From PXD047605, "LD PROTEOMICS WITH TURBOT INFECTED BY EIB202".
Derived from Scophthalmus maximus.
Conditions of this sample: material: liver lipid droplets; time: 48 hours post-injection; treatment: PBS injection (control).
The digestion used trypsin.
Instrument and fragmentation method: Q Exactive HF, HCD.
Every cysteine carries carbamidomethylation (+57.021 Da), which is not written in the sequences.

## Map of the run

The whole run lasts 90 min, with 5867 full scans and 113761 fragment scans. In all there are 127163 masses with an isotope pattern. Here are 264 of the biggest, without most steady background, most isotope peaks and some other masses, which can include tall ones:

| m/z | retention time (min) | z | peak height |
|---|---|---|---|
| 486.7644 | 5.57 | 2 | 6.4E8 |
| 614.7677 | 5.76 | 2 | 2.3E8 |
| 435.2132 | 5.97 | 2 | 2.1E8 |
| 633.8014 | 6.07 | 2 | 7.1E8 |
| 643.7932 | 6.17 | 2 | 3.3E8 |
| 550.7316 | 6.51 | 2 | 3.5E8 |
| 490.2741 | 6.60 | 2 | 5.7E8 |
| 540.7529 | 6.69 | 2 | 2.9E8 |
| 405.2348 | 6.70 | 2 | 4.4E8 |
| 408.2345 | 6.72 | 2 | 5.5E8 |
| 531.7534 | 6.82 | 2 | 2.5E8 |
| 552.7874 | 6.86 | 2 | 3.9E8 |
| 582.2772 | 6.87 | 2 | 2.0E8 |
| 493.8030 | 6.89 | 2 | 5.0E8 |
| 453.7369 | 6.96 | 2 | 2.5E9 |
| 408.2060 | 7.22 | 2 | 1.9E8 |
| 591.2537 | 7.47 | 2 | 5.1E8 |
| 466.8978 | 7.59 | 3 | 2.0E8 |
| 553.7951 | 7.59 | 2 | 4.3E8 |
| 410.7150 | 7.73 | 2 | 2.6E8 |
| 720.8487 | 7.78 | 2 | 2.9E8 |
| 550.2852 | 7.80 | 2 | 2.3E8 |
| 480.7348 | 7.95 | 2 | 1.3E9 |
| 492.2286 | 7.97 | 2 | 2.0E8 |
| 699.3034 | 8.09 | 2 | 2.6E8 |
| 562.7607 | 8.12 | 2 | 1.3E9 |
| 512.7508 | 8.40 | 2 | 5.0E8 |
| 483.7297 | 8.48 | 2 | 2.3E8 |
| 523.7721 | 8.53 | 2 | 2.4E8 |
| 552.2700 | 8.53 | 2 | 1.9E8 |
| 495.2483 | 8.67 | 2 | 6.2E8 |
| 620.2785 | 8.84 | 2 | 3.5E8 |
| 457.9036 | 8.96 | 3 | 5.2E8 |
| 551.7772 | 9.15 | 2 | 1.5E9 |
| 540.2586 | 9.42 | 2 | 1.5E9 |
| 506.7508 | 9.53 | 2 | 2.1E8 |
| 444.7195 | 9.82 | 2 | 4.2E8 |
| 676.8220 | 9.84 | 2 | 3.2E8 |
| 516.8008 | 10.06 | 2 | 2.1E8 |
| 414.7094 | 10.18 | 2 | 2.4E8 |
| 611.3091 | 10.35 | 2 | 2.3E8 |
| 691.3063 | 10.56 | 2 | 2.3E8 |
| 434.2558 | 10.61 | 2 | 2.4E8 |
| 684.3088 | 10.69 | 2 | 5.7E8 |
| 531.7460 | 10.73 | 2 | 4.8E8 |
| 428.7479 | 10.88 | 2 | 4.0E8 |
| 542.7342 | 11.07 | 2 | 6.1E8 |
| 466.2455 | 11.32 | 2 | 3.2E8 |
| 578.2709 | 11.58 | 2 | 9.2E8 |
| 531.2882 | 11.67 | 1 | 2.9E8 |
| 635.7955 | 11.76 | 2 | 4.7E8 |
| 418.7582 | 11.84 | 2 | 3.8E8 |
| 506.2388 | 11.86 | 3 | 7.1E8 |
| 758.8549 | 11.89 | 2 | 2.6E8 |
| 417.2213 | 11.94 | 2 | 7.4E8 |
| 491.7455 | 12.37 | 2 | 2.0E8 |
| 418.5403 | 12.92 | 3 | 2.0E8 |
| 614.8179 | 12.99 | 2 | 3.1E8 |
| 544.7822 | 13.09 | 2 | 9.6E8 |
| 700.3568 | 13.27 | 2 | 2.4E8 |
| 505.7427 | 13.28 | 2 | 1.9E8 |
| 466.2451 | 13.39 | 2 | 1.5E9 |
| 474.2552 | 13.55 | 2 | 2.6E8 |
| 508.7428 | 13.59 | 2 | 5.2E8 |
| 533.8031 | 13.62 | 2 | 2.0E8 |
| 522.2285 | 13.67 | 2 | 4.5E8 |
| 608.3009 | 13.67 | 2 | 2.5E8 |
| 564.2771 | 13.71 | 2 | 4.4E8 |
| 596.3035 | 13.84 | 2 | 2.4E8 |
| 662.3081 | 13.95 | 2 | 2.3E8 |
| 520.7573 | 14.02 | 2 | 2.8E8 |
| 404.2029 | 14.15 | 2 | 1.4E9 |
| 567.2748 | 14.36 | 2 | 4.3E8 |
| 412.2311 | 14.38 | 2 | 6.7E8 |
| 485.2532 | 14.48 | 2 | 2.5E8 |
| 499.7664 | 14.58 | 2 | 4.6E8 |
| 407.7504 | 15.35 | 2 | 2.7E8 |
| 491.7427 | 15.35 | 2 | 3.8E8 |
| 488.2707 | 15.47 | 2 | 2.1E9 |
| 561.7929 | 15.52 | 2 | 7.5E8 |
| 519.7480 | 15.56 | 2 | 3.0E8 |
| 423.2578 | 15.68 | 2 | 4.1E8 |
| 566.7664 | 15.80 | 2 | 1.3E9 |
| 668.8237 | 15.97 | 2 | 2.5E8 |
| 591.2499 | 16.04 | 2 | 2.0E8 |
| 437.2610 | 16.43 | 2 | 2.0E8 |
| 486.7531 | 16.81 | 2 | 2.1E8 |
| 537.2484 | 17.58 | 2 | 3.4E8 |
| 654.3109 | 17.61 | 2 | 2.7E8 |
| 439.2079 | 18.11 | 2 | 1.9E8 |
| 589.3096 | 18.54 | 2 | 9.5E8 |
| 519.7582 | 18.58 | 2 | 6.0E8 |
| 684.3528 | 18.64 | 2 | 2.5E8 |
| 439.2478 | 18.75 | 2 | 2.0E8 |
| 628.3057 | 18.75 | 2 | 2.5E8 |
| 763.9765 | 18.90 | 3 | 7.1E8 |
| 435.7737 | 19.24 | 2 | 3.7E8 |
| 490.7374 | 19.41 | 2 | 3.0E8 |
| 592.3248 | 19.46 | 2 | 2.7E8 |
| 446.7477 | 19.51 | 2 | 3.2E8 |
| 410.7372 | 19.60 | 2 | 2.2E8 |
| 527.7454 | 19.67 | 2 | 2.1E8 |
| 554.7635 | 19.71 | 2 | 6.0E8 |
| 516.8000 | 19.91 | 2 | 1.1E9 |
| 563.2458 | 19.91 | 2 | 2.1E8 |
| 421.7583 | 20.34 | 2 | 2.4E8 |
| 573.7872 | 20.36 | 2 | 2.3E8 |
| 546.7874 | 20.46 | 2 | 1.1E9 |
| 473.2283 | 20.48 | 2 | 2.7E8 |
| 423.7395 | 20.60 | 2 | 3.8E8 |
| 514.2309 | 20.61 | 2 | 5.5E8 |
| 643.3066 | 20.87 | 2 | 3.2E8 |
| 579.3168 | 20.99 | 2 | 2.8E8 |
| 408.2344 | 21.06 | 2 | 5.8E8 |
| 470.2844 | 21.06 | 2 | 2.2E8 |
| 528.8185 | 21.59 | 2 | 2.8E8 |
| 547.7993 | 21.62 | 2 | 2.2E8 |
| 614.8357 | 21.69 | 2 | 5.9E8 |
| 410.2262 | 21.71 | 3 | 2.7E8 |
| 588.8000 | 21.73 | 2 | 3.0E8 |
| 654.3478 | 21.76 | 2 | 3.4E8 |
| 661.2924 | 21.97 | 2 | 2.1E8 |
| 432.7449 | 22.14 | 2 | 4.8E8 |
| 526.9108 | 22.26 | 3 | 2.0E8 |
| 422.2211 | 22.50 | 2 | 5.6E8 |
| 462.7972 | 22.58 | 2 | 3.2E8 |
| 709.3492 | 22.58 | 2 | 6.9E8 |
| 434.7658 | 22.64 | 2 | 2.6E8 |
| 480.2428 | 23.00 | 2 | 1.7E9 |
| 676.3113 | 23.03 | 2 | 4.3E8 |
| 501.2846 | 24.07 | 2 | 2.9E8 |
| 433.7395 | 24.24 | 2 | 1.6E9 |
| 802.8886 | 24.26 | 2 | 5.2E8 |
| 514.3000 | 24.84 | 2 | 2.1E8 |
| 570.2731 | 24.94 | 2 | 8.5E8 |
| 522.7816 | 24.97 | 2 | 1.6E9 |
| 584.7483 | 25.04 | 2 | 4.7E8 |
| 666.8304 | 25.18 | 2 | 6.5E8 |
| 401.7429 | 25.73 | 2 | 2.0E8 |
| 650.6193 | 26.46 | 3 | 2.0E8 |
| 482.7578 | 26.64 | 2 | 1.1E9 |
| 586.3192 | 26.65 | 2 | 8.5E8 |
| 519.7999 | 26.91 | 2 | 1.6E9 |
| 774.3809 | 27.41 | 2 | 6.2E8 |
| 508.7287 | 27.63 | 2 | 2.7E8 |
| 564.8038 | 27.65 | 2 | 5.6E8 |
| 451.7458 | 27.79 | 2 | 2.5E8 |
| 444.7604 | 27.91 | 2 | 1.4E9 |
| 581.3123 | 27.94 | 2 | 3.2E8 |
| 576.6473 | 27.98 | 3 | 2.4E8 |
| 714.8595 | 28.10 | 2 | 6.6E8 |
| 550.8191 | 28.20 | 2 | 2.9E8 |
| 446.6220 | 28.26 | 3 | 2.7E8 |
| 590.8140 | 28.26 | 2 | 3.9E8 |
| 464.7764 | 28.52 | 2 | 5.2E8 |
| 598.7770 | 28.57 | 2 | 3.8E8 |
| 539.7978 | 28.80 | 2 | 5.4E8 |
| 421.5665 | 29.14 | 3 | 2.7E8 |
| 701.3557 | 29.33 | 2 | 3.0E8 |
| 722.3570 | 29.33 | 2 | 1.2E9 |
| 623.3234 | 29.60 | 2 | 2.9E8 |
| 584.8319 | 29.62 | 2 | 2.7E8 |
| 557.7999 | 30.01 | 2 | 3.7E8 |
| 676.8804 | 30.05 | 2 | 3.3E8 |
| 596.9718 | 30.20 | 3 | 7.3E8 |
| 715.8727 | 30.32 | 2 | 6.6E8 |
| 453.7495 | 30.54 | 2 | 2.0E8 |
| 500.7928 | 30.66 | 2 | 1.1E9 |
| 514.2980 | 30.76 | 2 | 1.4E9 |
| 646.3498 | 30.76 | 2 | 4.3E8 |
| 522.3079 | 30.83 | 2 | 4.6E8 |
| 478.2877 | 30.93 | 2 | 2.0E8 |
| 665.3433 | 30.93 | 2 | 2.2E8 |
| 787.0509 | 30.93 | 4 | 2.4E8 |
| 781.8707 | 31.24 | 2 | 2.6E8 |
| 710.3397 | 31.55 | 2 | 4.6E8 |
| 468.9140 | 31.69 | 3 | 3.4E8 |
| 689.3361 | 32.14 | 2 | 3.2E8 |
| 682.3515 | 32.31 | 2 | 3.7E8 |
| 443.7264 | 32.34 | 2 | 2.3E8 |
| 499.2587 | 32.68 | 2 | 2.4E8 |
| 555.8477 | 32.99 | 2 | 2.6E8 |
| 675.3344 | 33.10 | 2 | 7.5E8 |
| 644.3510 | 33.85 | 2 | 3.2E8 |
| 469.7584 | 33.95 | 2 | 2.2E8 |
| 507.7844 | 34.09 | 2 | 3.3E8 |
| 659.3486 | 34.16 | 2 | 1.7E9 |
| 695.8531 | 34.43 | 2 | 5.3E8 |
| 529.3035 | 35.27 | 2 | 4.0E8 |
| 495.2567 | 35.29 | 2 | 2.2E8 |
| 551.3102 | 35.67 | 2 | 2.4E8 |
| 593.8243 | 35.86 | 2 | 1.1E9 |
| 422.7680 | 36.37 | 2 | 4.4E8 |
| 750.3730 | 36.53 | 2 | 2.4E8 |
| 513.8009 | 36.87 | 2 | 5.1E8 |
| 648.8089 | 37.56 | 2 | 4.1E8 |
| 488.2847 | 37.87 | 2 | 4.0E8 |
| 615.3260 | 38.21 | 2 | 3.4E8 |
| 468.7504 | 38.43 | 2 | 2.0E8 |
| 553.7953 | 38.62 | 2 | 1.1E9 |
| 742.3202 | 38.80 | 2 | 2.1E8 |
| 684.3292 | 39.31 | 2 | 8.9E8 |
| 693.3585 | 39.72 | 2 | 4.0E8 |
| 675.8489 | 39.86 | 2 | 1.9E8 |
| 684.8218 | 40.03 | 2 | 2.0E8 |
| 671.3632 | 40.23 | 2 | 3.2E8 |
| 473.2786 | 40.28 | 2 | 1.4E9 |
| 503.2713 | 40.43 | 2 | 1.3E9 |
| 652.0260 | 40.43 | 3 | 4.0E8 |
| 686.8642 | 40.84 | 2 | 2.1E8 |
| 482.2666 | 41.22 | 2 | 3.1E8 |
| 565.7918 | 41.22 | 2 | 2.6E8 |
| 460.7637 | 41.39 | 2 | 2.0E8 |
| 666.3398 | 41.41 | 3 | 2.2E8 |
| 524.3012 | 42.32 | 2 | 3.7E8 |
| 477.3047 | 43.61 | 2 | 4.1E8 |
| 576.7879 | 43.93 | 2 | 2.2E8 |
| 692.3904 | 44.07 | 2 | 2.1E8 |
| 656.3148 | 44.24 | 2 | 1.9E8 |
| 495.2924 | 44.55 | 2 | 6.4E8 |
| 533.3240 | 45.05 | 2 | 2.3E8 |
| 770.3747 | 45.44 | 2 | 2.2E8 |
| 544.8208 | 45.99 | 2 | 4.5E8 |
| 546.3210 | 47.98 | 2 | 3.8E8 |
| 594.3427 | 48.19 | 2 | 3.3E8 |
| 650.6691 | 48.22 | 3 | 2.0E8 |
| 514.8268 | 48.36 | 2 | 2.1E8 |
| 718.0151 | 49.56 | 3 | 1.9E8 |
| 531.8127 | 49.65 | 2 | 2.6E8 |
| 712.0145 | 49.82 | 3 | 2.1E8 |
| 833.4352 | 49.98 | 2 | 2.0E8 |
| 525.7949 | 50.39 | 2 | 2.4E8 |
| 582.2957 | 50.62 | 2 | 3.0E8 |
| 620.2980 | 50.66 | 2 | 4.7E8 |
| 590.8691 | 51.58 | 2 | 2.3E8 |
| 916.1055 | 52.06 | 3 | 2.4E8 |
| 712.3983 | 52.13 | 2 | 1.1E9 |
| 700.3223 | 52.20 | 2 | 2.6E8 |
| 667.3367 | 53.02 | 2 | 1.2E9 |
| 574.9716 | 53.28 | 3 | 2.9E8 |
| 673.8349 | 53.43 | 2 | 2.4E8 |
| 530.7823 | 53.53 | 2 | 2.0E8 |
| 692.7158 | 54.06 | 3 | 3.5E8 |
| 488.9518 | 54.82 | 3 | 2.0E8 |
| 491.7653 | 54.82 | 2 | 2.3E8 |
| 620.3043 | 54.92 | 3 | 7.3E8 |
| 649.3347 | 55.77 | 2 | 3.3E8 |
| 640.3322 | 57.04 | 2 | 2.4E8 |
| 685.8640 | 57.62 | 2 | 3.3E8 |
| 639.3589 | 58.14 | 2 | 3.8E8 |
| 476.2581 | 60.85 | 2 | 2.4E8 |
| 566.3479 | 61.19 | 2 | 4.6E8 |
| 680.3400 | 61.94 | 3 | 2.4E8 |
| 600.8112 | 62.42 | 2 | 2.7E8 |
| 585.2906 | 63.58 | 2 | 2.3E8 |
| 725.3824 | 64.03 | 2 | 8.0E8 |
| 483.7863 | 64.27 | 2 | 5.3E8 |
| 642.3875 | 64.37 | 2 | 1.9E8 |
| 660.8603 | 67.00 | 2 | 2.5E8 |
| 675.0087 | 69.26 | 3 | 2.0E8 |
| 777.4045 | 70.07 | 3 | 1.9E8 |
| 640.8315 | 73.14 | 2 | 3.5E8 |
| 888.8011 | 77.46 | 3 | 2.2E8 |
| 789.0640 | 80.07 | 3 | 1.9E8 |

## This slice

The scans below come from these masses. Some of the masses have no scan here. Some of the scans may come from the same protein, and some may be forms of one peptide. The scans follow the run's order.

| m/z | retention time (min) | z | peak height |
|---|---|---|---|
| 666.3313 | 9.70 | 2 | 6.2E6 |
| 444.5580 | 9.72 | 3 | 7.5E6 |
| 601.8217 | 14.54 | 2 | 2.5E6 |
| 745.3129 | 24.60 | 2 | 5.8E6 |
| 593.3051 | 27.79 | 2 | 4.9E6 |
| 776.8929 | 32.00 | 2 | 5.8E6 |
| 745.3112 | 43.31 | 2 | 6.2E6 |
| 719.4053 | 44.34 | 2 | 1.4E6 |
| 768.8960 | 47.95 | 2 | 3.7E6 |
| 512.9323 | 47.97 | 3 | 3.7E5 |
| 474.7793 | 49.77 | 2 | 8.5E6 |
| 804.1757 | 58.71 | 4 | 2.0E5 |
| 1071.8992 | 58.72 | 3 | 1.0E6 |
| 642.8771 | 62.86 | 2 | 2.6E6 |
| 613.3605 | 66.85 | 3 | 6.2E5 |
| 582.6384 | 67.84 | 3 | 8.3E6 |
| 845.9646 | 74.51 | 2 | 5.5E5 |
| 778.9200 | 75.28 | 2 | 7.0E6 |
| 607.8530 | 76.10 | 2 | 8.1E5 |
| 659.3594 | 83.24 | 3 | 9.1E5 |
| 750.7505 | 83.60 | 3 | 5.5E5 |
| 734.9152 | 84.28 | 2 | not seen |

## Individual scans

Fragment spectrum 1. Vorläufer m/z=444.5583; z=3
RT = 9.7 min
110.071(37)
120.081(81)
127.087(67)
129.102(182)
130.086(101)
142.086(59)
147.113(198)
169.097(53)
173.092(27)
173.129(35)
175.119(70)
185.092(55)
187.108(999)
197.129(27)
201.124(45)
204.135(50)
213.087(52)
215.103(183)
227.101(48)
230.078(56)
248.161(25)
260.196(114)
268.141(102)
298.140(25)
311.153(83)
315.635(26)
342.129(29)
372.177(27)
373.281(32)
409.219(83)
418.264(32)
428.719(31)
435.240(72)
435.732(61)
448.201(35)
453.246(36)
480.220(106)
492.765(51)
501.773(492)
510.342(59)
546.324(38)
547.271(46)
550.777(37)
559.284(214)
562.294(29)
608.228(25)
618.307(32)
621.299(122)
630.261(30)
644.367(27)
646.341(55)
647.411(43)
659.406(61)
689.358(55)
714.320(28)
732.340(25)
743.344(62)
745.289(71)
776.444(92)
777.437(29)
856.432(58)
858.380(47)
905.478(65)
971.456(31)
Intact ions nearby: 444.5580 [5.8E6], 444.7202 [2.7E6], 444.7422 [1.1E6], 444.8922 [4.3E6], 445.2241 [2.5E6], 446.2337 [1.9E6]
Peak assignments: 147.113 (y1 +K); 260.196 (y2 +L); 373.281 (y3 +I); 510.342 (y4 +H); 776.444 (y6 +EH); 905.478 (y7 +E); 453.246 (y7^2+); 501.773 (y8^2+ +P); 559.284 (y9^2+ +D); 215.103 (b2 +DV); 129.102 (y1-H2O); 130.086 (y1-NH3); 492.765 (y8-H2O^2+); 550.777 (y9-NH3^2+); 187.108 (a2); 185.092 (internal-DP-CO); 213.087 (internal-DP); 227.101 (internal-PE); 342.129 (internal-DPE); 630.261 (internal-PEEHH); 743.344 (internal-PEEHHI); 110.071 (imm. H)
Match: DVDPEEHHILK - very strong, 99%
Source protein: HEAT repeat-containing protein 1 (SMAX5B_007238, A0A2U9CQU4)

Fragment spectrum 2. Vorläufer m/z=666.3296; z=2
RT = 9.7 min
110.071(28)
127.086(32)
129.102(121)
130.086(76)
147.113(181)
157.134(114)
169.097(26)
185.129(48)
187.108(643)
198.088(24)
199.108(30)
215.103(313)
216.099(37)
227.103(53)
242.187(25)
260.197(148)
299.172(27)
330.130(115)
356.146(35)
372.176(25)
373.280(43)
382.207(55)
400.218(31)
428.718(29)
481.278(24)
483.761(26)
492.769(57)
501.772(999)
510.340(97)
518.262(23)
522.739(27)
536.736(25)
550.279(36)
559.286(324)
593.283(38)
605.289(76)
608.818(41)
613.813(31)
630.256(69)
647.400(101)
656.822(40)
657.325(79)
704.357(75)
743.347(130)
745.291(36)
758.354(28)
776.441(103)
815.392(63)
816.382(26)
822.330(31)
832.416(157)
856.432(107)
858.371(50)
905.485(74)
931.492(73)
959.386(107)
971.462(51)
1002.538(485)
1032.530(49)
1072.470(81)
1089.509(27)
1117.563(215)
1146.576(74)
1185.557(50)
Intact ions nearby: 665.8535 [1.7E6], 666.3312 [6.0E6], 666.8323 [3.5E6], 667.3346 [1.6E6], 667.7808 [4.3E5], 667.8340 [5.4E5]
Same neutral mass as scan 1, at another charge and at about the same time. Recurring here: that scan's y1, y2, y3, y4, y6, y7, y8^2+ and y9^2+.
Peak assignments: 147.113 (y1 +K); 260.197 (y2 +L); 373.280 (y3 +I); 510.340 (y4 +H); 647.400 (y5 +H); 776.441 (y6 +E); 905.485 (y7 +E); 1002.538 (y8 +P); 501.772 (y8^2+); 1117.563 (y9 +D); 559.286 (y9^2+); 608.818 (y10^2+ +V); 215.103 (b2 +DV); 330.130 (b3 +D); 822.330 (b7); 959.386 (b8 +H); 1072.470 (b9 +I); 536.736 (b9^2+); 1185.557 (b10 +L); 593.283 (b10^2+); 129.102 (y1-H2O); 130.086 (y1-NH3); 242.187 (y2-H2O); 492.769 (y8-H2O^2+); 550.279 (y9-H2O^2+); 187.108 (a2); 657.325 (p-H2O^2+); 199.108 (internal-PE-CO); 227.103 (internal-PE); 356.146 (internal-PEE); 743.347 (internal-PEEHHI); 110.071 (imm. H)
Match: DVDPEEHHILK - strong, 90%
Source protein: HEAT repeat-containing protein 1 (SMAX5B_007238, A0A2U9CQU4)

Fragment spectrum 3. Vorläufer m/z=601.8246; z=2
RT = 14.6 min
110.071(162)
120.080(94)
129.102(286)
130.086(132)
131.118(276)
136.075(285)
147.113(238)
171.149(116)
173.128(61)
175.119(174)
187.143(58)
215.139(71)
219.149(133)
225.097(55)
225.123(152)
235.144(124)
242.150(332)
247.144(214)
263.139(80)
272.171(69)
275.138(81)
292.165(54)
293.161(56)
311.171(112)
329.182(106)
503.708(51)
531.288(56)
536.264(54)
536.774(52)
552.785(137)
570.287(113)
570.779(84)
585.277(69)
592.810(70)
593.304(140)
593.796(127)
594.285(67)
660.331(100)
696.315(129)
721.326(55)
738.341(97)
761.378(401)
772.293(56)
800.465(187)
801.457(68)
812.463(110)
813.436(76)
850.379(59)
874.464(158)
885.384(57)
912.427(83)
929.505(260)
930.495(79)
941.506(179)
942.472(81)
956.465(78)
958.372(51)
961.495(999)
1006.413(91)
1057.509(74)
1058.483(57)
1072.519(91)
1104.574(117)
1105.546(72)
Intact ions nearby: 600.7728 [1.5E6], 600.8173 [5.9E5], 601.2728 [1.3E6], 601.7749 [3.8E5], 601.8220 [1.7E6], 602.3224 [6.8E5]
Peak assignments: 175.119 (y1 +R); 531.288 (y4 +EQV); 660.331 (y5 +E); 761.378 (y6 +T); 874.464 (y7 +I); 961.495 (y8 +S); 242.150 (b2 +LQ); 329.182 (b3 +S); 1072.519 (y9-NH3); 225.123 (b2-NH3); 311.171 (b3-H2O); 912.427 (b8-NH3); 593.304 (p-NH3^2+)
Match: LQSITEEQVR - very strong, 99%
Source protein: Maestro heat-like repeat-containing protein family member 1 (mroh1, A0A8D3CZJ0)

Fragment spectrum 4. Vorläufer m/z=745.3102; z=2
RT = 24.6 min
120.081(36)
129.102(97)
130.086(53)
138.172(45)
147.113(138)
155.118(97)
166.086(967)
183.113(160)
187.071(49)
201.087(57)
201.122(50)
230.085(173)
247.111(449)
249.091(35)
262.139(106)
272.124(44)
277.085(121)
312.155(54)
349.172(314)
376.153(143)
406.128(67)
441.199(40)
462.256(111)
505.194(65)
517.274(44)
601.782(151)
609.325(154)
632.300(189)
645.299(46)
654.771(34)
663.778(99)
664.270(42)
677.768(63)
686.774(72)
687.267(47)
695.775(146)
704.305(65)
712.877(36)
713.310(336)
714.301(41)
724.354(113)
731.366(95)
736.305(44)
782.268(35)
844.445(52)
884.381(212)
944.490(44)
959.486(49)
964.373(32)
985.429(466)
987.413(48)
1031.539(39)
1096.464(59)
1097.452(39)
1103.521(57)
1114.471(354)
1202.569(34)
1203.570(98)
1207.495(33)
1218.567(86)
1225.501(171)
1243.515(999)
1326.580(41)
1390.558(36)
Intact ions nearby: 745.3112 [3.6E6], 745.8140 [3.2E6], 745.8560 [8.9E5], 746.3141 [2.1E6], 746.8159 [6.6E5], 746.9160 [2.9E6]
Peak assignments: 147.113 (y1 +K); 262.139 (y2 +D); 349.172 (y3 +S); 462.256 (y4 +L); 609.325 (y5 +F); 724.354 (y6 +D); 884.381 (y7 +C); 985.429 (y8 +T); 1114.471 (y9 +E); 1243.515 (y10 +E); 1390.558 (y11 +M[Oxidation]); 695.775 (y11^2+); 247.111 (b2 +VM[Oxidation]); 376.153 (b3 +E); 505.194 (b4 +E); 129.102 (y1-H2O); 130.086 (y1-NH3); 1096.464 (y9-H2O); 1097.452 (y9-NH3); 1225.501 (y10-H2O); 663.778 (y11-CH4SO^2+); 686.774 (y11-H2O^2+); 687.267 (y11-NH3^2+); 183.113 (b2-CH4SO); 312.155 (b3-CH4SO); 441.199 (b4-CH4SO); 964.373 (b8-CH4SO); 713.310 (p-CH4SO^2+); 736.305 (p-H2O^2+); 201.122 (internal-LS); 249.091 (internal-M[Oxidation]E-CO); 277.085 (internal-M[Oxidation]E); 406.128 (internal-M[Oxidation]EE); 120.081 (imm. F)
Match: VM[Oxidation]EETCDFLSDK - very strong, 99%
Source protein: HEAT repeat-containing protein 1 (SMAX5B_007238, A0A2U9CQU4)

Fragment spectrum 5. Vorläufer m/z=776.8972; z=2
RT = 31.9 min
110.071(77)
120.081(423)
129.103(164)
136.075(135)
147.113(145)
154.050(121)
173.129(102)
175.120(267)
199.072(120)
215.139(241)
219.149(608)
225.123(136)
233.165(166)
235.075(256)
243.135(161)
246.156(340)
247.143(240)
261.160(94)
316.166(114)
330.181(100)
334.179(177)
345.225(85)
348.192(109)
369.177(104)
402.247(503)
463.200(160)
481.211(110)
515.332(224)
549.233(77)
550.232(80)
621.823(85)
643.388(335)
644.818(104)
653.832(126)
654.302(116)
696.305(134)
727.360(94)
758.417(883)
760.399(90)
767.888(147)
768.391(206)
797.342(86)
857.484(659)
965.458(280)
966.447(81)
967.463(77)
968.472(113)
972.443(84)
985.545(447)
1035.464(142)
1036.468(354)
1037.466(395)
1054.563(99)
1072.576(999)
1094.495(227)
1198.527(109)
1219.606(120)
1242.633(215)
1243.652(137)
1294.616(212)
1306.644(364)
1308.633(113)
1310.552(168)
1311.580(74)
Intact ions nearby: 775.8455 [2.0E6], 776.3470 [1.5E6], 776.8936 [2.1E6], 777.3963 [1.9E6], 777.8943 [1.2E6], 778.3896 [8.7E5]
Peak assignments: 175.120 (y1 +R); 246.156 (y2 +A); 345.225 (y3 +V); 402.247 (y4 +G); 515.332 (y5 +L); 643.388 (y6 +Q); 758.417 (y7 +D); 857.484 (y8 +V); 985.545 (y9 +Q); 1072.576 (y10 +S); 1219.606 (y11 +M[Oxidation]); 1306.644 (y12 +S); 653.832 (y12^2+); 727.360 (y13^2+ +F); 247.143 (b2 +VF); 334.179 (b3 +S); 481.211 (b4 +M[Oxidation]); 696.305 (b6 +SQ); 1054.563 (y10-H2O); 621.823 (y12-CH4SO^2+); 644.818 (y12-H2O^2+); 316.166 (b3-H2O); 463.200 (b4-H2O); 550.232 (b5-H2O); 219.149 (a2); 767.888 (p-H2O^2+); 768.391 (p-NH3^2+); 235.075 (internal-SM[Oxidation]); 120.081 (imm. F)
Match: VFSM[Oxidation]SQVDQLGVAR - very strong, 99%
Source protein: HEAT repeat-containing protein 1 (SMAX5B_007238, A0A2U9CQU4)

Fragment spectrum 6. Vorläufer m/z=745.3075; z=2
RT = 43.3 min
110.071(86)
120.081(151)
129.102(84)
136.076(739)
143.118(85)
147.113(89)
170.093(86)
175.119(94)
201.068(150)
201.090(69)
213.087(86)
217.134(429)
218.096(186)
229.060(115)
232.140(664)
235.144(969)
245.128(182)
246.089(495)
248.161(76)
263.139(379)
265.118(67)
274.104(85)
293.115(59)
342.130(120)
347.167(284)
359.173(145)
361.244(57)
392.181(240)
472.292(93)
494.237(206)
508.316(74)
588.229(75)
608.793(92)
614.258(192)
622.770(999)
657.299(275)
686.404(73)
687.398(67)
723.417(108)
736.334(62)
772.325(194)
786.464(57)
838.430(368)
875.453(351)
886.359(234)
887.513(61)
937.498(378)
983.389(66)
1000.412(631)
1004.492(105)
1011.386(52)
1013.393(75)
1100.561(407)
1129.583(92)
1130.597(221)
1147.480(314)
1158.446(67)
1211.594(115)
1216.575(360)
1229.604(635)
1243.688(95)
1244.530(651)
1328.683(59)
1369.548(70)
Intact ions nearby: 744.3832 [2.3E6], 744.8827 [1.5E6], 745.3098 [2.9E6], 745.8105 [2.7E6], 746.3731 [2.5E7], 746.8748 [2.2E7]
Peak assignments: 175.119 (y1 +R); 232.140 (y2 +G); 347.167 (y3 +D); 1244.530 (y11)
Match: ASSGAM[Oxidation]M[Oxidation]SMKEDGR - very weak, 20% / ASSGAM[Oxidation]MSM[Oxidation]KEDGR - very weak, 5% / ASSGAMM[Oxidation]SM[Oxidation]KEDGR - very weak, 5%
The site of the modification is ambiguous.
Source protein: C2H2-type domain-containing protein (F2P81_004970, A0A6A4TCA1), if the peptide is right

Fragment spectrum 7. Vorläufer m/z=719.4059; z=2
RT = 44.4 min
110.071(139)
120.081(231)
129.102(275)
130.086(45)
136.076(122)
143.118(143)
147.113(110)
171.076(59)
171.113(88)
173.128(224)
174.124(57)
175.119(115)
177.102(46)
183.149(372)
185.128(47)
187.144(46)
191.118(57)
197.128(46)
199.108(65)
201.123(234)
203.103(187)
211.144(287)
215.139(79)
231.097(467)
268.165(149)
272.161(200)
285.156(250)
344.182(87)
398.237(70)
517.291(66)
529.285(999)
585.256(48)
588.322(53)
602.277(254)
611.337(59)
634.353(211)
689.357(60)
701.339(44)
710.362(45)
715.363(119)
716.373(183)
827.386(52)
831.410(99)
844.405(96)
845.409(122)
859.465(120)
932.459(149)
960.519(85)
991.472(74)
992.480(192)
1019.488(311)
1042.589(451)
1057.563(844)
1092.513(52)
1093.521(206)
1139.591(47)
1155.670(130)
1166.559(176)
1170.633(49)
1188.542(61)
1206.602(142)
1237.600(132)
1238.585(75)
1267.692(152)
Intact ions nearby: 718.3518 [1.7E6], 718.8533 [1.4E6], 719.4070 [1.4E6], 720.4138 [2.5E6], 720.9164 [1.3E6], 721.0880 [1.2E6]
Peak assignments: 175.119 (y1 +R); 689.357 (y6); 859.465 (y8 +GL); 960.519 (y9 +T); 1057.563 (y10 +P); 529.285 (y10^2+); 1267.692 (y12 +PL); 634.353 (y12^2+); 171.113 (b2 +AV); 268.165 (b3 +P); 143.118 (a2)
Match: AVPLPTGLDQTVAR - very strong, 99%
Source protein: HEAT repeat-containing protein 1 (SMAX5B_007238, A0A2U9CQU4)
Further peaks fit a co-eluting peptide: SLAFSTDQAGVWR (2+, m/z 719.36): 201.123 (b2); 272.161 (b3); 517.291 (y4); 588.322 (y5); 831.410 (y7); 932.459 (y8); 1019.488 (y9); 1166.559 (y10); 1237.600 (y11)

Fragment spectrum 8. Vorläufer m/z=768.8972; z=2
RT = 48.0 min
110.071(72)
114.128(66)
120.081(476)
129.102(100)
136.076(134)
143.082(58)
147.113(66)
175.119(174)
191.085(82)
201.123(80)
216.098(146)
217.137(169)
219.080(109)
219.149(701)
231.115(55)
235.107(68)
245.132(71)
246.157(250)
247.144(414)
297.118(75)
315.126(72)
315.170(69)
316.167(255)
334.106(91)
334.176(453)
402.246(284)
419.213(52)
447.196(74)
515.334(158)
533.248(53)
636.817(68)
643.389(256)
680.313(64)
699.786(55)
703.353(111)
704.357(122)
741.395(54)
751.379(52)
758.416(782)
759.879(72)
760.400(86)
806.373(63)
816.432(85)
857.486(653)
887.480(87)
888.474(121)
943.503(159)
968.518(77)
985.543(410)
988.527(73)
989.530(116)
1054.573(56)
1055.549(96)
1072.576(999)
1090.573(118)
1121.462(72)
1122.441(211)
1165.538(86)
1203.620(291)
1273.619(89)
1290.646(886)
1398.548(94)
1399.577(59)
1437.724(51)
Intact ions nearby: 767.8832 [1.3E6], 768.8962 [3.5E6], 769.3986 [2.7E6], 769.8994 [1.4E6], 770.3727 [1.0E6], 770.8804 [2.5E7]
Against scan 5, the neutral mass is about 16.00 Da lighter. Recurring here: that scan's y2, y4, y5, y6, y7, y8, y9 and y10. Moved by the same mass: that scan's b6 to 680.313, y11 to 1203.620, y12 to 1290.646.
Peak assignments: 175.119 (y1 +R); 246.157 (y2 +A); 402.246 (y4 +GV); 515.334 (y5 +L); 643.389 (y6 +Q); 758.416 (y7 +D); 857.486 (y8 +V); 985.543 (y9 +Q); 1072.576 (y10 +S); 1203.620 (y11 +M); 1290.646 (y12 +S); 1437.724 (y13 +F); 247.144 (b2 +VF); 334.176 (b3 +S); 680.313 (b6 +MSQ); 741.395 (y7-NH3); 968.518 (y9-NH3); 1054.573 (y10-H2O); 1055.549 (y10-NH3); 636.817 (y12-H2O^2+); 316.167 (b3-H2O); 1273.619 (b12-H2O); 219.149 (a2); 191.085 (internal-SM-CO); 216.098 (internal-SQ); 219.080 (internal-SM); 235.107 (internal-FS); 120.081 (imm. F)
Match: VFSMSQVDQLGVAR - very strong, 99%
Source protein: HEAT repeat-containing protein 1 (SMAX5B_007238, A0A2U9CQU4)

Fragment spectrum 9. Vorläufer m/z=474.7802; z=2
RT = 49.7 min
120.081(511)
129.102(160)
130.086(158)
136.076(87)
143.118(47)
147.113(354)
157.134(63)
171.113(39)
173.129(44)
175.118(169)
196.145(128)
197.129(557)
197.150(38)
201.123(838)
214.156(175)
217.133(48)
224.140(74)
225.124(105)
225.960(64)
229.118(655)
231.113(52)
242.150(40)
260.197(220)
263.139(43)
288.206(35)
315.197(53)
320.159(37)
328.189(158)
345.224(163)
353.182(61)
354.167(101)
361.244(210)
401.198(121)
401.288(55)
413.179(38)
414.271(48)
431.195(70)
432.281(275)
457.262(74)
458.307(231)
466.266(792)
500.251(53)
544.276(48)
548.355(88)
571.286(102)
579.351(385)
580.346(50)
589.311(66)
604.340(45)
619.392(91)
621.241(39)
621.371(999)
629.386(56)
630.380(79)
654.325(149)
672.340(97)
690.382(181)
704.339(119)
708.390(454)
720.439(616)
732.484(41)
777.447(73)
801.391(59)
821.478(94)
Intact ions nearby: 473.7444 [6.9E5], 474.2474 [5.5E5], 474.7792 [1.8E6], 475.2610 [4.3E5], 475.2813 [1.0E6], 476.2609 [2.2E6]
Peak assignments: 175.118 (y1 +R); 288.206 (y2 +L); 345.224 (y3 +G); 458.307 (y4 +I); 621.371 (y5 +Y); 720.439 (y6 +V); 229.118 (b2 +DL); 328.189 (b3 +V); 604.340 (b5 +YI); 201.123 (a2); 466.266 (p-NH3^2+); 143.118 (internal-IG-CO); 171.113 (internal-IG); 263.139 (internal-VY); 136.076 (imm. Y)
Match: DLVYIGLR - very strong, 99%
Source protein: HEAT repeat-containing protein 1 (SMAX5B_007238, A0A2U9CQU4)

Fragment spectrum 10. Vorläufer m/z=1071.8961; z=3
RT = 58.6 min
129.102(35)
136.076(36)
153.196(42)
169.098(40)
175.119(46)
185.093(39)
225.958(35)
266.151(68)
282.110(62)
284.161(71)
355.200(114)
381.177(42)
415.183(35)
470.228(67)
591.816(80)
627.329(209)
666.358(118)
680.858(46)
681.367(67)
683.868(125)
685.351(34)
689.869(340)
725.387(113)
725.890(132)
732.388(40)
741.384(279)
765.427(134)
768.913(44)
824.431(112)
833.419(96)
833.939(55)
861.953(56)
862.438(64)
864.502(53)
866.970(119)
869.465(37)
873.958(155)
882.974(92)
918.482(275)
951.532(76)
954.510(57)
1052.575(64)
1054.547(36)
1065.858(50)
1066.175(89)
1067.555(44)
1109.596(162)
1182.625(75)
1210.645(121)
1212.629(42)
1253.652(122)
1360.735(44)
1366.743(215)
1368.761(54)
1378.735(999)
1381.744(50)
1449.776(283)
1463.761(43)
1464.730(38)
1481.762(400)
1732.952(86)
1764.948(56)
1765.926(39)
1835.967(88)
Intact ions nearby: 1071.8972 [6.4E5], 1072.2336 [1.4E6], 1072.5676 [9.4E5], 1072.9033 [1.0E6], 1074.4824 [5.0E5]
Peak assignments: 175.119 (y1 +R); 666.358 (y6); 765.427 (y7 +V); 864.502 (y8 +V); 951.532 (y9 +S); 1052.575 (y10 +T); 1109.596 (y11 +G); 1210.645 (y12 +T); 1378.735 (y14 +PA); 689.869 (y14^2+); 1449.776 (y15 +A); 725.387 (y15^2+); 1732.952 (y18 +PSV); 866.970 (y18^2+); 954.510 (b8); 1182.625 (b10 +ID); 591.816 (b10^2+); 1253.652 (b11 +A); 627.329 (b11^2+); 1366.743 (b12 +I); 683.868 (b12^2+); 1481.762 (b13 +D); 741.384 (b13^2+); 833.419 (b15^2+ +PS); 1764.948 (b16 +V); 882.974 (b16^2+); 1835.967 (b17 +A); 918.482 (b17^2+); 1360.735 (y14-H2O); 680.858 (y14-H2O^2+); 681.367 (y14-NH3^2+); 1463.761 (b13-H2O); 1464.730 (b13-NH3); 732.388 (b13-H2O^2+); 824.431 (b15-H2O^2+); 873.958 (b16-H2O^2+); 169.098 (internal-AP); 185.093 (internal-PS); 266.151 (internal-PSV-H2O); 284.161 (internal-PSV); 355.200 (internal-PSVA); 415.183 (internal-DIDA); 136.076 (imm. Y); 725.890 (y15^2+ 13C)
Match: KPIHLSYDIDAIDPSVAPATGTSVVGGLTYR - very strong, 99%
Source protein: HEAT repeat-containing protein 1 (SMAX5B_007238, A0A2U9CQU4)

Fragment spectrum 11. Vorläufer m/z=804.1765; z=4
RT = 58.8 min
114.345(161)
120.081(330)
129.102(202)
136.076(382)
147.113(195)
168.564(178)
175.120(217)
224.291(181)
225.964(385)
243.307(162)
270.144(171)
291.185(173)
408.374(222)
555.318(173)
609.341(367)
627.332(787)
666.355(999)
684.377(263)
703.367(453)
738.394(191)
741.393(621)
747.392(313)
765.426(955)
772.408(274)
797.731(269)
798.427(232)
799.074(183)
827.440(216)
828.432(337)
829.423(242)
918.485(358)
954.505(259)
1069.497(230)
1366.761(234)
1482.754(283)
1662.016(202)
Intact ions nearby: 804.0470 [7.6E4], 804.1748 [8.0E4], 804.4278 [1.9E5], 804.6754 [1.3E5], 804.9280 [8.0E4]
The same neutral mass as scan 10, in a different charge state and at about the same time. Recurring here: that scan's b8, b11^2+, b12, b13^2+, b17^2+, y1, y6 and y7.
Peak assignments: 175.120 (y1 +R); 609.341 (y5); 666.355 (y6 +G); 765.426 (y7 +V); 954.505 (b8); 627.332 (b11^2+ +IDA); 1366.761 (b12 +I); 741.393 (b13^2+ +D); 918.485 (b17^2+); 270.144 (internal-PAT); 136.076 (imm. Y)
Match: KPIHLSYDIDAIDPSVAPATGTSVVGGLTYR - strong, 90%
Source protein: HEAT repeat-containing protein 1 (SMAX5B_007238, A0A2U9CQU4)

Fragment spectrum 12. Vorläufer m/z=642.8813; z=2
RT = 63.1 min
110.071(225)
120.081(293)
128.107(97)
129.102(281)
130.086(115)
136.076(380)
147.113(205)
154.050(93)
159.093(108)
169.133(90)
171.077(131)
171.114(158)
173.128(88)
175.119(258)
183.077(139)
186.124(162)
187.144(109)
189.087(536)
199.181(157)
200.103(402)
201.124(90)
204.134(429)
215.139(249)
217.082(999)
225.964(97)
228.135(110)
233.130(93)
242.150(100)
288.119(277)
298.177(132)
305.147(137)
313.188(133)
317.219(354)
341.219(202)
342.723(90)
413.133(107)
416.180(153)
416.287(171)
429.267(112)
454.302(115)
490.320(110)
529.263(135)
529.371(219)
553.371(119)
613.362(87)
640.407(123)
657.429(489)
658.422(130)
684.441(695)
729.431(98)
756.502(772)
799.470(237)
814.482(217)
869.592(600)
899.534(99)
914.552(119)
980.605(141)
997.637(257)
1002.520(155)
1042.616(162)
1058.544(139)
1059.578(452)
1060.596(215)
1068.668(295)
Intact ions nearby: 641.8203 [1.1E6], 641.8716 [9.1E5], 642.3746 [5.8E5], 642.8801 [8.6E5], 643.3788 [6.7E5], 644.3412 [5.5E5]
Peak assignments: 147.113 (y1 +K); 204.134 (y2 +G); 317.219 (y3 +L); 416.287 (y4 +V); 529.371 (y5 +L); 657.429 (y6 +Q); 756.502 (y7 +V); 869.592 (y8 +L); 997.637 (y9 +Q); 1068.668 (y10 +A); 217.082 (b2 +SE); 288.119 (b3 +A); 416.180 (b4 +Q); 529.263 (b5 +L); 129.102 (y1-H2O); 130.086 (y1-NH3); 186.124 (y2-H2O); 640.407 (y6-NH3); 980.605 (y9-NH3); 189.087 (a2); 171.114 (internal-LG); 200.103 (internal-AQ); 228.135 (internal-VQ); 242.150 (internal-QL); 313.188 (internal-AQL); 341.219 (internal-QLV); 454.302 (internal-LVQL)
Match: SEAQLVQLVLGK - very strong, 99%
Source protein: HEAT repeat-containing protein 1 (SMAX5B_007238, A0A2U9CQU4)

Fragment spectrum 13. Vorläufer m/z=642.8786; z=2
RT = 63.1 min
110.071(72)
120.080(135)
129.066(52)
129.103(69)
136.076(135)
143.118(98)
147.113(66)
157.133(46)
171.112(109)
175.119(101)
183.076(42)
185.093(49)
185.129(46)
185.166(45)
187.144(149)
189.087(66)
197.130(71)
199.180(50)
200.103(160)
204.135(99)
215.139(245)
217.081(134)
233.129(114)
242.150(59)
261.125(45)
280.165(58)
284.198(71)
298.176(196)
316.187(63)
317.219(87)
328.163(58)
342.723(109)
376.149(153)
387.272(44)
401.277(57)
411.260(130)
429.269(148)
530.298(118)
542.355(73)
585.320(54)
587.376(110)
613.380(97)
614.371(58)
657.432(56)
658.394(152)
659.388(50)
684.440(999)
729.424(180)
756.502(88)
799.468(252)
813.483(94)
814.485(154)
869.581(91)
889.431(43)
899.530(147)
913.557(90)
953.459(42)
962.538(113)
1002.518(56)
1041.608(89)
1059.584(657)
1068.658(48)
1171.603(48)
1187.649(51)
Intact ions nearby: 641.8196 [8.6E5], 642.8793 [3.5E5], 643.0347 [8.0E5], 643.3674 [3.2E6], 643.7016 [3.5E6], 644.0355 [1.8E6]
The same precursor as scan 12 and at about the same time. Recurring here: that scan's b2, y1, y2, y3, y6, y7 and y8.
Peak assignments: 147.113 (y1 +K); 204.135 (y2 +G); 317.219 (y3 +L); 657.432 (y6 +QLV); 756.502 (y7 +V); 869.581 (y8 +L); 217.081 (b2 +SE); 129.103 (y1-H2O); 189.087 (a2)
Match: SEAQLVQLVLGK - strong, 90%
Source protein: HEAT repeat-containing protein 1 (SMAX5B_007238, A0A2U9CQU4)
Further peaks fit a co-eluting peptide: ITTLIAQQPYDPSLLVR (3+, m/z 643.37): 175.119 (y1); 215.139 (b2); 316.187 (b3); 387.272 (y3); 429.269 (b4); 542.355 (b5); 684.440 (y6); 799.468 (y7); 962.538 (y8); 1059.584 (y9); 1187.649 (y10)

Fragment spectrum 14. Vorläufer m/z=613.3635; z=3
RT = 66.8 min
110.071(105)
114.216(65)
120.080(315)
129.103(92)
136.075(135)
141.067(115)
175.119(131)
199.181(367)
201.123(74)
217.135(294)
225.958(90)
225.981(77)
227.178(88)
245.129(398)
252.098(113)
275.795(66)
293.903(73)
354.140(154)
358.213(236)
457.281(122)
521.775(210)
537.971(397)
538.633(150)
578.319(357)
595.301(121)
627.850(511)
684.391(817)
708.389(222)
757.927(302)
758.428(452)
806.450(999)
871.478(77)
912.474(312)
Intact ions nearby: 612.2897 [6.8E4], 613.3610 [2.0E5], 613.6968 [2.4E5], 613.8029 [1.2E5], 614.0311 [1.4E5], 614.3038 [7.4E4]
Peak assignments: 175.119 (y1 +R); 521.775 (y10^2+); 578.319 (y11^2+ +I); 627.850 (y12^2+ +V); 684.391 (y13^2+ +L); 757.927 (y14^2+ +F); 806.450 (y15^2+ +P); 537.971 (y15^3+); 227.178 (b2 +LL); 199.181 (a2); 217.135 (internal-PF-CO); 245.129 (internal-PF); 358.213 (internal-LPF); 457.281 (internal-PFLV); 120.080 (imm. F); 758.428 (y14^2+ 13C)
Match: LLPFLVIGGVRPDSAQR - strong, 90%
Source protein: HEAT repeat-containing protein 1 (SMAX5B_007238, A0A2U9CQU4)

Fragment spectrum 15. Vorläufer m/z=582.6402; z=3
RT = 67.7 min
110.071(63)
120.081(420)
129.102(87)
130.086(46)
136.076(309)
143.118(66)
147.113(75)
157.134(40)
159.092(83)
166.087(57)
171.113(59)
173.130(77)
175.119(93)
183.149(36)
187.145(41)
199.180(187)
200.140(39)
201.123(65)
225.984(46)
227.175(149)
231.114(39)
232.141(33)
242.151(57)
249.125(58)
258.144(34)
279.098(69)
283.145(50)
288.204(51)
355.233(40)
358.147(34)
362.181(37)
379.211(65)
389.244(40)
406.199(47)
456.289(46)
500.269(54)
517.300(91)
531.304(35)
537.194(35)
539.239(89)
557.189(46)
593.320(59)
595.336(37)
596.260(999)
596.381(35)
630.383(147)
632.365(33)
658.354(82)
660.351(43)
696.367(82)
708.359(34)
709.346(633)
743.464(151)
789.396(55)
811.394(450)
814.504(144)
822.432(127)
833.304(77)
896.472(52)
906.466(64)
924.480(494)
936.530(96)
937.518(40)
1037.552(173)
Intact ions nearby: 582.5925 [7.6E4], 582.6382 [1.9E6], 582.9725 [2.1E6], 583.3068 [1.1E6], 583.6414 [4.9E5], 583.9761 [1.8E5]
Peak assignments: 175.119 (y1 +R); 232.141 (y2 +G); 379.211 (y3 +F); 539.239 (y4 +C); 596.260 (y5 +G); 709.346 (y6 +L); 822.432 (y7 +L); 696.367 (b7); 811.394 (b8 +D); 406.199 (b8^2+); 924.480 (b9 +L); 1037.552 (b10 +L); 362.181 (y3-NH3); 906.466 (b9-H2O); 595.336 (b12-H2O^2+); 143.118 (internal-AV-CO); 171.113 (internal-AV); 173.130 (internal-TV-CO); 199.180 (internal-LL-CO); 201.123 (internal-TV); 227.175 (internal-LL); 110.071 (imm. H); 120.081 (imm. F)
Match: STVHTAVDLLLGCFGR - very strong, 99%
Source protein: HEAT repeat-containing protein 1 (SMAX5B_007238, A0A2U9CQU4)

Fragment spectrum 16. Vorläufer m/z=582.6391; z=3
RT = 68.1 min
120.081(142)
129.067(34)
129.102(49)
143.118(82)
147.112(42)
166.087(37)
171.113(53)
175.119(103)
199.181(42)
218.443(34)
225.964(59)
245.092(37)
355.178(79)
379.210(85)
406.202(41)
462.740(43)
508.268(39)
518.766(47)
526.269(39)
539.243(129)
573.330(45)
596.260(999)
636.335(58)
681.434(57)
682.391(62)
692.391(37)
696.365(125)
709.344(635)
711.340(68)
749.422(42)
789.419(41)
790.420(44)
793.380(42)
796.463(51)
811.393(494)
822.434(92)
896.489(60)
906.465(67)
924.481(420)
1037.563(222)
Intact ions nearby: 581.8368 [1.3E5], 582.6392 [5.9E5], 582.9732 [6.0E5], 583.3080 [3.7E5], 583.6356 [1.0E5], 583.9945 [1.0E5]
The same precursor as scan 15 and at about the same time. The peaks in common include scan 15's b9, b10, y1, y3, y4, y5, y6 and y7.
Peak assignments: 175.119 (y1 +R); 379.210 (y3 +FG); 539.243 (y4 +C); 596.260 (y5 +G); 709.344 (y6 +L); 355.178 (y6^2+); 822.434 (y7 +L); 526.269 (b5); 696.365 (b7 +AV); 811.393 (b8 +D); 406.202 (b8^2+); 924.481 (b9 +L); 462.740 (b9^2+); 1037.563 (b10 +L); 793.380 (b8-H2O); 906.465 (b9-H2O); 896.489 (a9); 143.118 (internal-AV-CO); 171.113 (internal-AV); 120.081 (imm. F)
Match: STVHTAVDLLLGCFGR - very strong, 99%
Source protein: HEAT repeat-containing protein 1 (SMAX5B_007238, A0A2U9CQU4)

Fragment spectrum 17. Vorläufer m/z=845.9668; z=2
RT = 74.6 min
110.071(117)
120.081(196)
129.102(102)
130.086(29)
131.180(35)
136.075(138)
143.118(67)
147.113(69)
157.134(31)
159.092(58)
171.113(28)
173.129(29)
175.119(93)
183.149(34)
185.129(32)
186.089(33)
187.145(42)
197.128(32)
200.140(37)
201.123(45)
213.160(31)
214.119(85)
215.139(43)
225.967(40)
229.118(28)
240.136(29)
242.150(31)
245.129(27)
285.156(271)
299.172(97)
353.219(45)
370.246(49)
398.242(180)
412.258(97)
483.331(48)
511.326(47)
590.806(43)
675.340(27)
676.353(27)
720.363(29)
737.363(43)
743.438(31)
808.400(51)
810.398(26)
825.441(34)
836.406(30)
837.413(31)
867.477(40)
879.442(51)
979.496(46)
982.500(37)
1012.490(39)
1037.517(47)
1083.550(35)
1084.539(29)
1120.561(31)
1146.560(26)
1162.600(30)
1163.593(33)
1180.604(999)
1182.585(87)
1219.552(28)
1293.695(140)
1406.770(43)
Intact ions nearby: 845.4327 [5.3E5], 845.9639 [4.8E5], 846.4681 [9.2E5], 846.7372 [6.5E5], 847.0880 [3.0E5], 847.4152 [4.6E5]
Peak assignments: 175.119 (y1 +R); 867.477 (y7); 982.500 (y8 +D); 1083.550 (y9 +T); 1180.604 (y10 +P); 590.806 (y10^2+); 1293.695 (y11 +L); 1406.770 (y12 +L); 214.119 (b2 +VN); 285.156 (b3 +A); 398.242 (b4 +L); 511.326 (b5 +L); 1162.600 (y10-H2O); 370.246 (a4); 483.331 (a5); 157.134 (internal-AL-CO); 173.129 (internal-TV-CO); 185.129 (internal-AL); 186.089 (internal-NA); 187.145 (internal-IT-CO); 197.128 (internal-IT-H2O); 201.123 (internal-TV); 215.139 (internal-IT); 299.172 (internal-NAL); 412.258 (internal-NALL); 675.340 (internal-PTDTFI); 120.081 (imm. F)
Match: VNALLPTDTFITVMR - very strong, 99%
Source protein: HEAT repeat-containing protein 1 (SMAX5B_007238, A0A2U9CQU4)

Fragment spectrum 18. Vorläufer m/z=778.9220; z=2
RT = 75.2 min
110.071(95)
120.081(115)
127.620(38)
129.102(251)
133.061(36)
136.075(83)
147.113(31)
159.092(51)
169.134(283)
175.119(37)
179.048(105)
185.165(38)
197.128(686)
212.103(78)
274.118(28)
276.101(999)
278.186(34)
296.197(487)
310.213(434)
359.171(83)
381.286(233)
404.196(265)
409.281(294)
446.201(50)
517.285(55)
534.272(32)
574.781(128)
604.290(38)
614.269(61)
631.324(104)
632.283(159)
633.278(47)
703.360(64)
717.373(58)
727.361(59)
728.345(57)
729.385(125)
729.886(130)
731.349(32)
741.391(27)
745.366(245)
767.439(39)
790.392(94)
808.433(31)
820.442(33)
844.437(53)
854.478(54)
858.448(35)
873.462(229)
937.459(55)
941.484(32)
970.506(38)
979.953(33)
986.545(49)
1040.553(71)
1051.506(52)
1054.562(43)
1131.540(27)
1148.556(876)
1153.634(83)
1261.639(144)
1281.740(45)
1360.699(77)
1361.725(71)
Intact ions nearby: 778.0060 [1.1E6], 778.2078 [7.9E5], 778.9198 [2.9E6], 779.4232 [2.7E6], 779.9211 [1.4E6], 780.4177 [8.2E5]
Peak assignments: 179.048 (y1 +C); 276.101 (y2 +P); 404.196 (y3 +K); 517.285 (y4 +I); 703.360 (y5 +W); 790.392 (y6 +S); 937.459 (y7 +F); 1051.506 (y8 +N); 1148.556 (y9 +P); 574.781 (y9^2+); 1261.639 (y10 +L); 631.324 (y10^2+); 1360.699 (y11 +V); 729.385 (y12^2+ +P); 197.128 (b2 +VP); 296.197 (b3 +V); 409.281 (b4 +L); 767.439 (b7 +PNF); 854.478 (b8 +S); 1040.553 (b9 +W); 1153.634 (b10 +I); 1281.740 (b11 +K); 278.186 (b3-H2O); 169.134 (a2); 381.286 (a4); 212.103 (internal-PN); 274.118 (internal-SW); 310.213 (internal-PVL); 359.171 (internal-PNF); 446.201 (internal-PNFS); 534.272 (internal-FSWI); 632.283 (internal-PNFSW); 745.366 (internal-PNFSWI); 120.081 (imm. F); 159.092 (imm. W); 729.886 (y12^2+ 13C)
Match: VPVLPNFSWIKPC - very strong, 99%
Source protein: HEAT repeat-containing protein 1 (SMAX5B_007238, A0A2U9CQU4)

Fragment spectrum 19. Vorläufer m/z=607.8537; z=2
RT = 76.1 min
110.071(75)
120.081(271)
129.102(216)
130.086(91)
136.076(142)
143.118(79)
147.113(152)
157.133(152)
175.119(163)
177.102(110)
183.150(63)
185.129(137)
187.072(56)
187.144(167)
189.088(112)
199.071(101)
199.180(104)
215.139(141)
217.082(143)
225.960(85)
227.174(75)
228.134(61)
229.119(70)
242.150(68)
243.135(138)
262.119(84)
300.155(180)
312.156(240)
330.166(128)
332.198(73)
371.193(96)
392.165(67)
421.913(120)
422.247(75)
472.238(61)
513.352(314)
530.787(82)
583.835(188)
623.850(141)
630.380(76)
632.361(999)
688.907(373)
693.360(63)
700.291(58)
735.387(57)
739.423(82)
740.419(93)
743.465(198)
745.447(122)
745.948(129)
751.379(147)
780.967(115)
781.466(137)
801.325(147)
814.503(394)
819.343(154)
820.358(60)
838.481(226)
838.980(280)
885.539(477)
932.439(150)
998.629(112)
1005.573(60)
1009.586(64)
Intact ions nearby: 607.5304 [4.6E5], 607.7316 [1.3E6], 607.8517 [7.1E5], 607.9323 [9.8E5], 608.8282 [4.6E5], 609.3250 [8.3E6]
Peak assignments: 147.113 (y1 +K); 630.380 (y5); 743.465 (y6 +L); 814.503 (y7 +A); 885.539 (y8 +A); 998.629 (y9 +L); 217.082 (b2 +DT); 330.166 (b3 +L); 472.238 (b5 +AA); 129.102 (y1-H2O); 130.086 (y1-NH3); 199.071 (b2-H2O); 312.156 (b3-H2O); 189.088 (a2); 371.193 (internal-LQE)
Match: DTLAALQELLK - very strong, 99%
Source protein: Maestro heat-like repeat-containing protein family member 1 (mroh1, A0A8D3CZJ0)

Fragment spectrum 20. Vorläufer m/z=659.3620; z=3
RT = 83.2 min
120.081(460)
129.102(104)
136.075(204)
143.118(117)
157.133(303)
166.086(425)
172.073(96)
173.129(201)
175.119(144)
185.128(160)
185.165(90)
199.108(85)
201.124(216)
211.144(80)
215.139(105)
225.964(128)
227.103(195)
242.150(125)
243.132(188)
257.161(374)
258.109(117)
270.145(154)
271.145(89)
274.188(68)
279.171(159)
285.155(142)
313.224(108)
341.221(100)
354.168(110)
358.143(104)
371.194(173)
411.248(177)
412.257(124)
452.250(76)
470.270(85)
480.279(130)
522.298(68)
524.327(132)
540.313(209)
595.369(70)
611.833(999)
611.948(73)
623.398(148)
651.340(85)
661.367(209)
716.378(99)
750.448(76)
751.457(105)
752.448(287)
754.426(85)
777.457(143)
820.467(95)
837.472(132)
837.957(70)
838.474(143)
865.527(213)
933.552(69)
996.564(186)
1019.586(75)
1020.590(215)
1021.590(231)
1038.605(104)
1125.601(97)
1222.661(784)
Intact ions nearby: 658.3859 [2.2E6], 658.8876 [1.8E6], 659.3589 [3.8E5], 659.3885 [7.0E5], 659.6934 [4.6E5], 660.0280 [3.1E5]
Peak assignments: 175.119 (y1 +R); 274.188 (y2 +V); 411.248 (y3 +H); 524.327 (y4 +L); 623.398 (y5 +V); 752.448 (y6 +E); 865.527 (y7 +L); 996.564 (y8 +M); 1125.601 (y9 +E); 1222.661 (y10 +P); 611.833 (y10^2+); 661.367 (y11^2+ +V); 172.073 (b3 +GGG); 285.155 (b4 +L); 257.161 (y2-NH3); 837.957 (y14-NH3^2+); 358.143 (internal-PEM); 371.194 (internal-LQE)
Match: GGGLQELVPEMLEVLHVR - very strong, 99%
Source protein: Maestro heat-like repeat-containing protein family member 1 (mroh1, A0A8D3CZJ0)

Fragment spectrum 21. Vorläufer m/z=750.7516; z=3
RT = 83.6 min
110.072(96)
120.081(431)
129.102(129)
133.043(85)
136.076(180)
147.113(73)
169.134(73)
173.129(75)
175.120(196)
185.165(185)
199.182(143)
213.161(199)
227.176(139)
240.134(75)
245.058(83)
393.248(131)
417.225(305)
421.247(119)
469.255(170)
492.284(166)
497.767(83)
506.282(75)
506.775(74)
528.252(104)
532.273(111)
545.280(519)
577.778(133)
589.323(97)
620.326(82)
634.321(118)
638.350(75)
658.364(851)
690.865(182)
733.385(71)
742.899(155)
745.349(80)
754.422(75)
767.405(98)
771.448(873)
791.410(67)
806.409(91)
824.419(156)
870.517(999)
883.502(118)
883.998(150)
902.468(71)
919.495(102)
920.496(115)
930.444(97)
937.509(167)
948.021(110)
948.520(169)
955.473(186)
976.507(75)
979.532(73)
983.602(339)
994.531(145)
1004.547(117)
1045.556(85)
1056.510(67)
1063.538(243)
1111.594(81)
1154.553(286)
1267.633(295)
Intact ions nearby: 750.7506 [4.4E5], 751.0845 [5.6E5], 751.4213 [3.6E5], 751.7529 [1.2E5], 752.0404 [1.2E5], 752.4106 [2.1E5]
Peak assignments: 175.120 (y1 +R); 417.225 (y3 +NQ); 545.280 (y4 +Q); 658.364 (y5 +L); 771.448 (y6 +L); 870.517 (y7 +V); 983.602 (y8 +I); 638.350 (b6); 767.405 (b7 +E); 824.419 (b8 +G); 937.509 (b9 +L); 994.531 (b10 +G); 1154.553 (b11 +C); 1267.633 (b12 +L); 528.252 (y4-NH3); 754.422 (y6-NH3); 421.247 (b4-H2O); 492.284 (b5-H2O); 806.409 (b8-H2O); 919.495 (b9-H2O); 976.507 (b10-H2O); 185.165 (internal-VL-CO); 199.182 (internal-LI-CO); 213.161 (internal-VL); 227.176 (internal-LI); 133.043 (imm. C(cam)); 920.496 (b9-H2O 13C)
Match: EPVLAQEGLGCLIVLLQNQR - very strong, 99%
Source protein: HEAT repeat-containing protein 1 (SMAX5B_007238, A0A2U9CQU4)

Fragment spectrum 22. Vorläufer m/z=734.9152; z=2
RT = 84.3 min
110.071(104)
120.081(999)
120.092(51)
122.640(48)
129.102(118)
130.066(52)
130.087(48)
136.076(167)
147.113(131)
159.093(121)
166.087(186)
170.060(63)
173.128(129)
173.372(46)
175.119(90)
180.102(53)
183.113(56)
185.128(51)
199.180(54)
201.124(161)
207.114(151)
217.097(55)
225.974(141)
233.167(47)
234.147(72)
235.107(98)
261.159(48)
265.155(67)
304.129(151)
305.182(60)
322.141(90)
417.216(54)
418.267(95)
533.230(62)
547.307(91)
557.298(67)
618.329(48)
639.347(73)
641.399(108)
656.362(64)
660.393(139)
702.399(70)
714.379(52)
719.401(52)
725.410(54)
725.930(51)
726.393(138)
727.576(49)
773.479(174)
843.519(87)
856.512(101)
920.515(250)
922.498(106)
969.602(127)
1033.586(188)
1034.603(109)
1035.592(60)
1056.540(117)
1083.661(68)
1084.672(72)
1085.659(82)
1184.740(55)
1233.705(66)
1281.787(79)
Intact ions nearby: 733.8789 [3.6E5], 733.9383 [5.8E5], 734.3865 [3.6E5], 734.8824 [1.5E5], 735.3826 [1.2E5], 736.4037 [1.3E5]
Peak assignments: 147.113 (y1 +K); 234.147 (y2 +S); 305.182 (y3 +A); 418.267 (y4 +L); 547.307 (y5 +E); 660.393 (y6 +L); 773.479 (y7 +L); 920.515 (y8 +M[Oxidation]); 1033.586 (y9 +L); 1233.705 (y11 +SL); 235.107 (b2 +FS); 322.141 (b3 +S); 129.102 (y1-H2O); 130.087 (y1-NH3); 856.512 (y8-CH4SO); 969.602 (y9-CH4SO); 217.097 (b2-H2O); 304.129 (b3-H2O); 417.216 (b4-H2O); 207.114 (a2); 725.410 (p-H2O^2+); 173.128 (internal-SL-CO); 183.113 (internal-SL-H2O); 185.128 (internal-LA); 201.124 (internal-SL); 120.081 (imm. F)
Match: FSSLLM[Oxidation]LLELASK isolated at M+1 - very strong, 99%
Source protein: HEAT repeat-containing protein 1 (SMAX5B_007238, A0A2U9CQU4)

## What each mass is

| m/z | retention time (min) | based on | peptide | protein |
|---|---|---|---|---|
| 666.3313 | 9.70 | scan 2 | DVDPEEHHILK | HEAT repeat-containing protein 1 (A0A2U9CQU4) |
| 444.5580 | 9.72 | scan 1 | DVDPEEHHILK | HEAT repeat-containing protein 1 (A0A2U9CQU4) |
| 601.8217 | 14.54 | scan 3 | LQSITEEQVR | mroh1 |
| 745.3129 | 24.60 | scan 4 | VM[Oxidation]EETCDFLSDK | HEAT repeat-containing protein 1 (A0A2U9CQU4) |
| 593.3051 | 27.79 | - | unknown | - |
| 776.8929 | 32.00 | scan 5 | VFSM[Oxidation]SQVDQLGVAR | HEAT repeat-containing protein 1 (A0A2U9CQU4) |
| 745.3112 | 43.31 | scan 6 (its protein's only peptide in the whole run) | ASSGAM[Oxidation]M[Oxidation]SMKEDGR (only a guess) | C2H2-type domain-containing protein (A0A6A4TCA1), if the peptide is right (rests on one peptide) |
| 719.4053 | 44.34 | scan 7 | AVPLPTGLDQTVAR | HEAT repeat-containing protein 1 (A0A2U9CQU4) |
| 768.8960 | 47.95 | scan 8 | VFSMSQVDQLGVAR | HEAT repeat-containing protein 1 (A0A2U9CQU4) |
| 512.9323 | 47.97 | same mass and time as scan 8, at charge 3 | VFSMSQVDQLGVAR | HEAT repeat-containing protein 1 (A0A2U9CQU4) |
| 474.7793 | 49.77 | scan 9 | DLVYIGLR | HEAT repeat-containing protein 1 (A0A2U9CQU4) |
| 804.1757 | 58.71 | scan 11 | KPIHLSYDIDAIDPSVAPATGTSVVGGLTYR | HEAT repeat-containing protein 1 (A0A2U9CQU4) |
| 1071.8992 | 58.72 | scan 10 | KPIHLSYDIDAIDPSVAPATGTSVVGGLTYR | HEAT repeat-containing protein 1 (A0A2U9CQU4) |
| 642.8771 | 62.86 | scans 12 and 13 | SEAQLVQLVLGK | HEAT repeat-containing protein 1 (A0A2U9CQU4) |
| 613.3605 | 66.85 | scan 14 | LLPFLVIGGVRPDSAQR | HEAT repeat-containing protein 1 (A0A2U9CQU4) |
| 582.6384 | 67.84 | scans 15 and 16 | STVHTAVDLLLGCFGR | HEAT repeat-containing protein 1 (A0A2U9CQU4) |
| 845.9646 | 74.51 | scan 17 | VNALLPTDTFITVMR | HEAT repeat-containing protein 1 (A0A2U9CQU4) |
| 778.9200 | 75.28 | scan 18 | VPVLPNFSWIKPC | HEAT repeat-containing protein 1 (A0A2U9CQU4) |
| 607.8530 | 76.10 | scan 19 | DTLAALQELLK | mroh1 |
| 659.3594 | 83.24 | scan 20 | GGGLQELVPEMLEVLHVR | mroh1 |
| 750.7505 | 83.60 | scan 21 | EPVLAQEGLGCLIVLLQNQR | HEAT repeat-containing protein 1 (A0A2U9CQU4) |
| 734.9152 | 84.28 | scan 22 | FSSLLM[Oxidation]LLELASK isolated at M+1 | HEAT repeat-containing protein 1 (A0A2U9CQU4) |

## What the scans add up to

- Scans 1, 2, 4, 5, 7, 8, 9, 10, 11, 12, 13, 14, 15, 16, 17, 18, 21 and 22: 13 peptides of HEAT repeat-containing protein 1 (SMAX5B_007238, A0A2U9CQU4). These scans cover residues 293-312, 390-403, 604-620, 1052-1063, 1588-1602, 2041-2053, 2223-2235, 2240-2258, 2264-2289, 2292-2322 and 2358-2373 of its 2388 residues.
- Scans 3, 19 and 20: 3 peptides of Maestro heat-like repeat-containing protein family member 1 (mroh1, A0A8D3CZJ0). These scans cover residues 965-975 and 1155-1182 of its 1697 residues.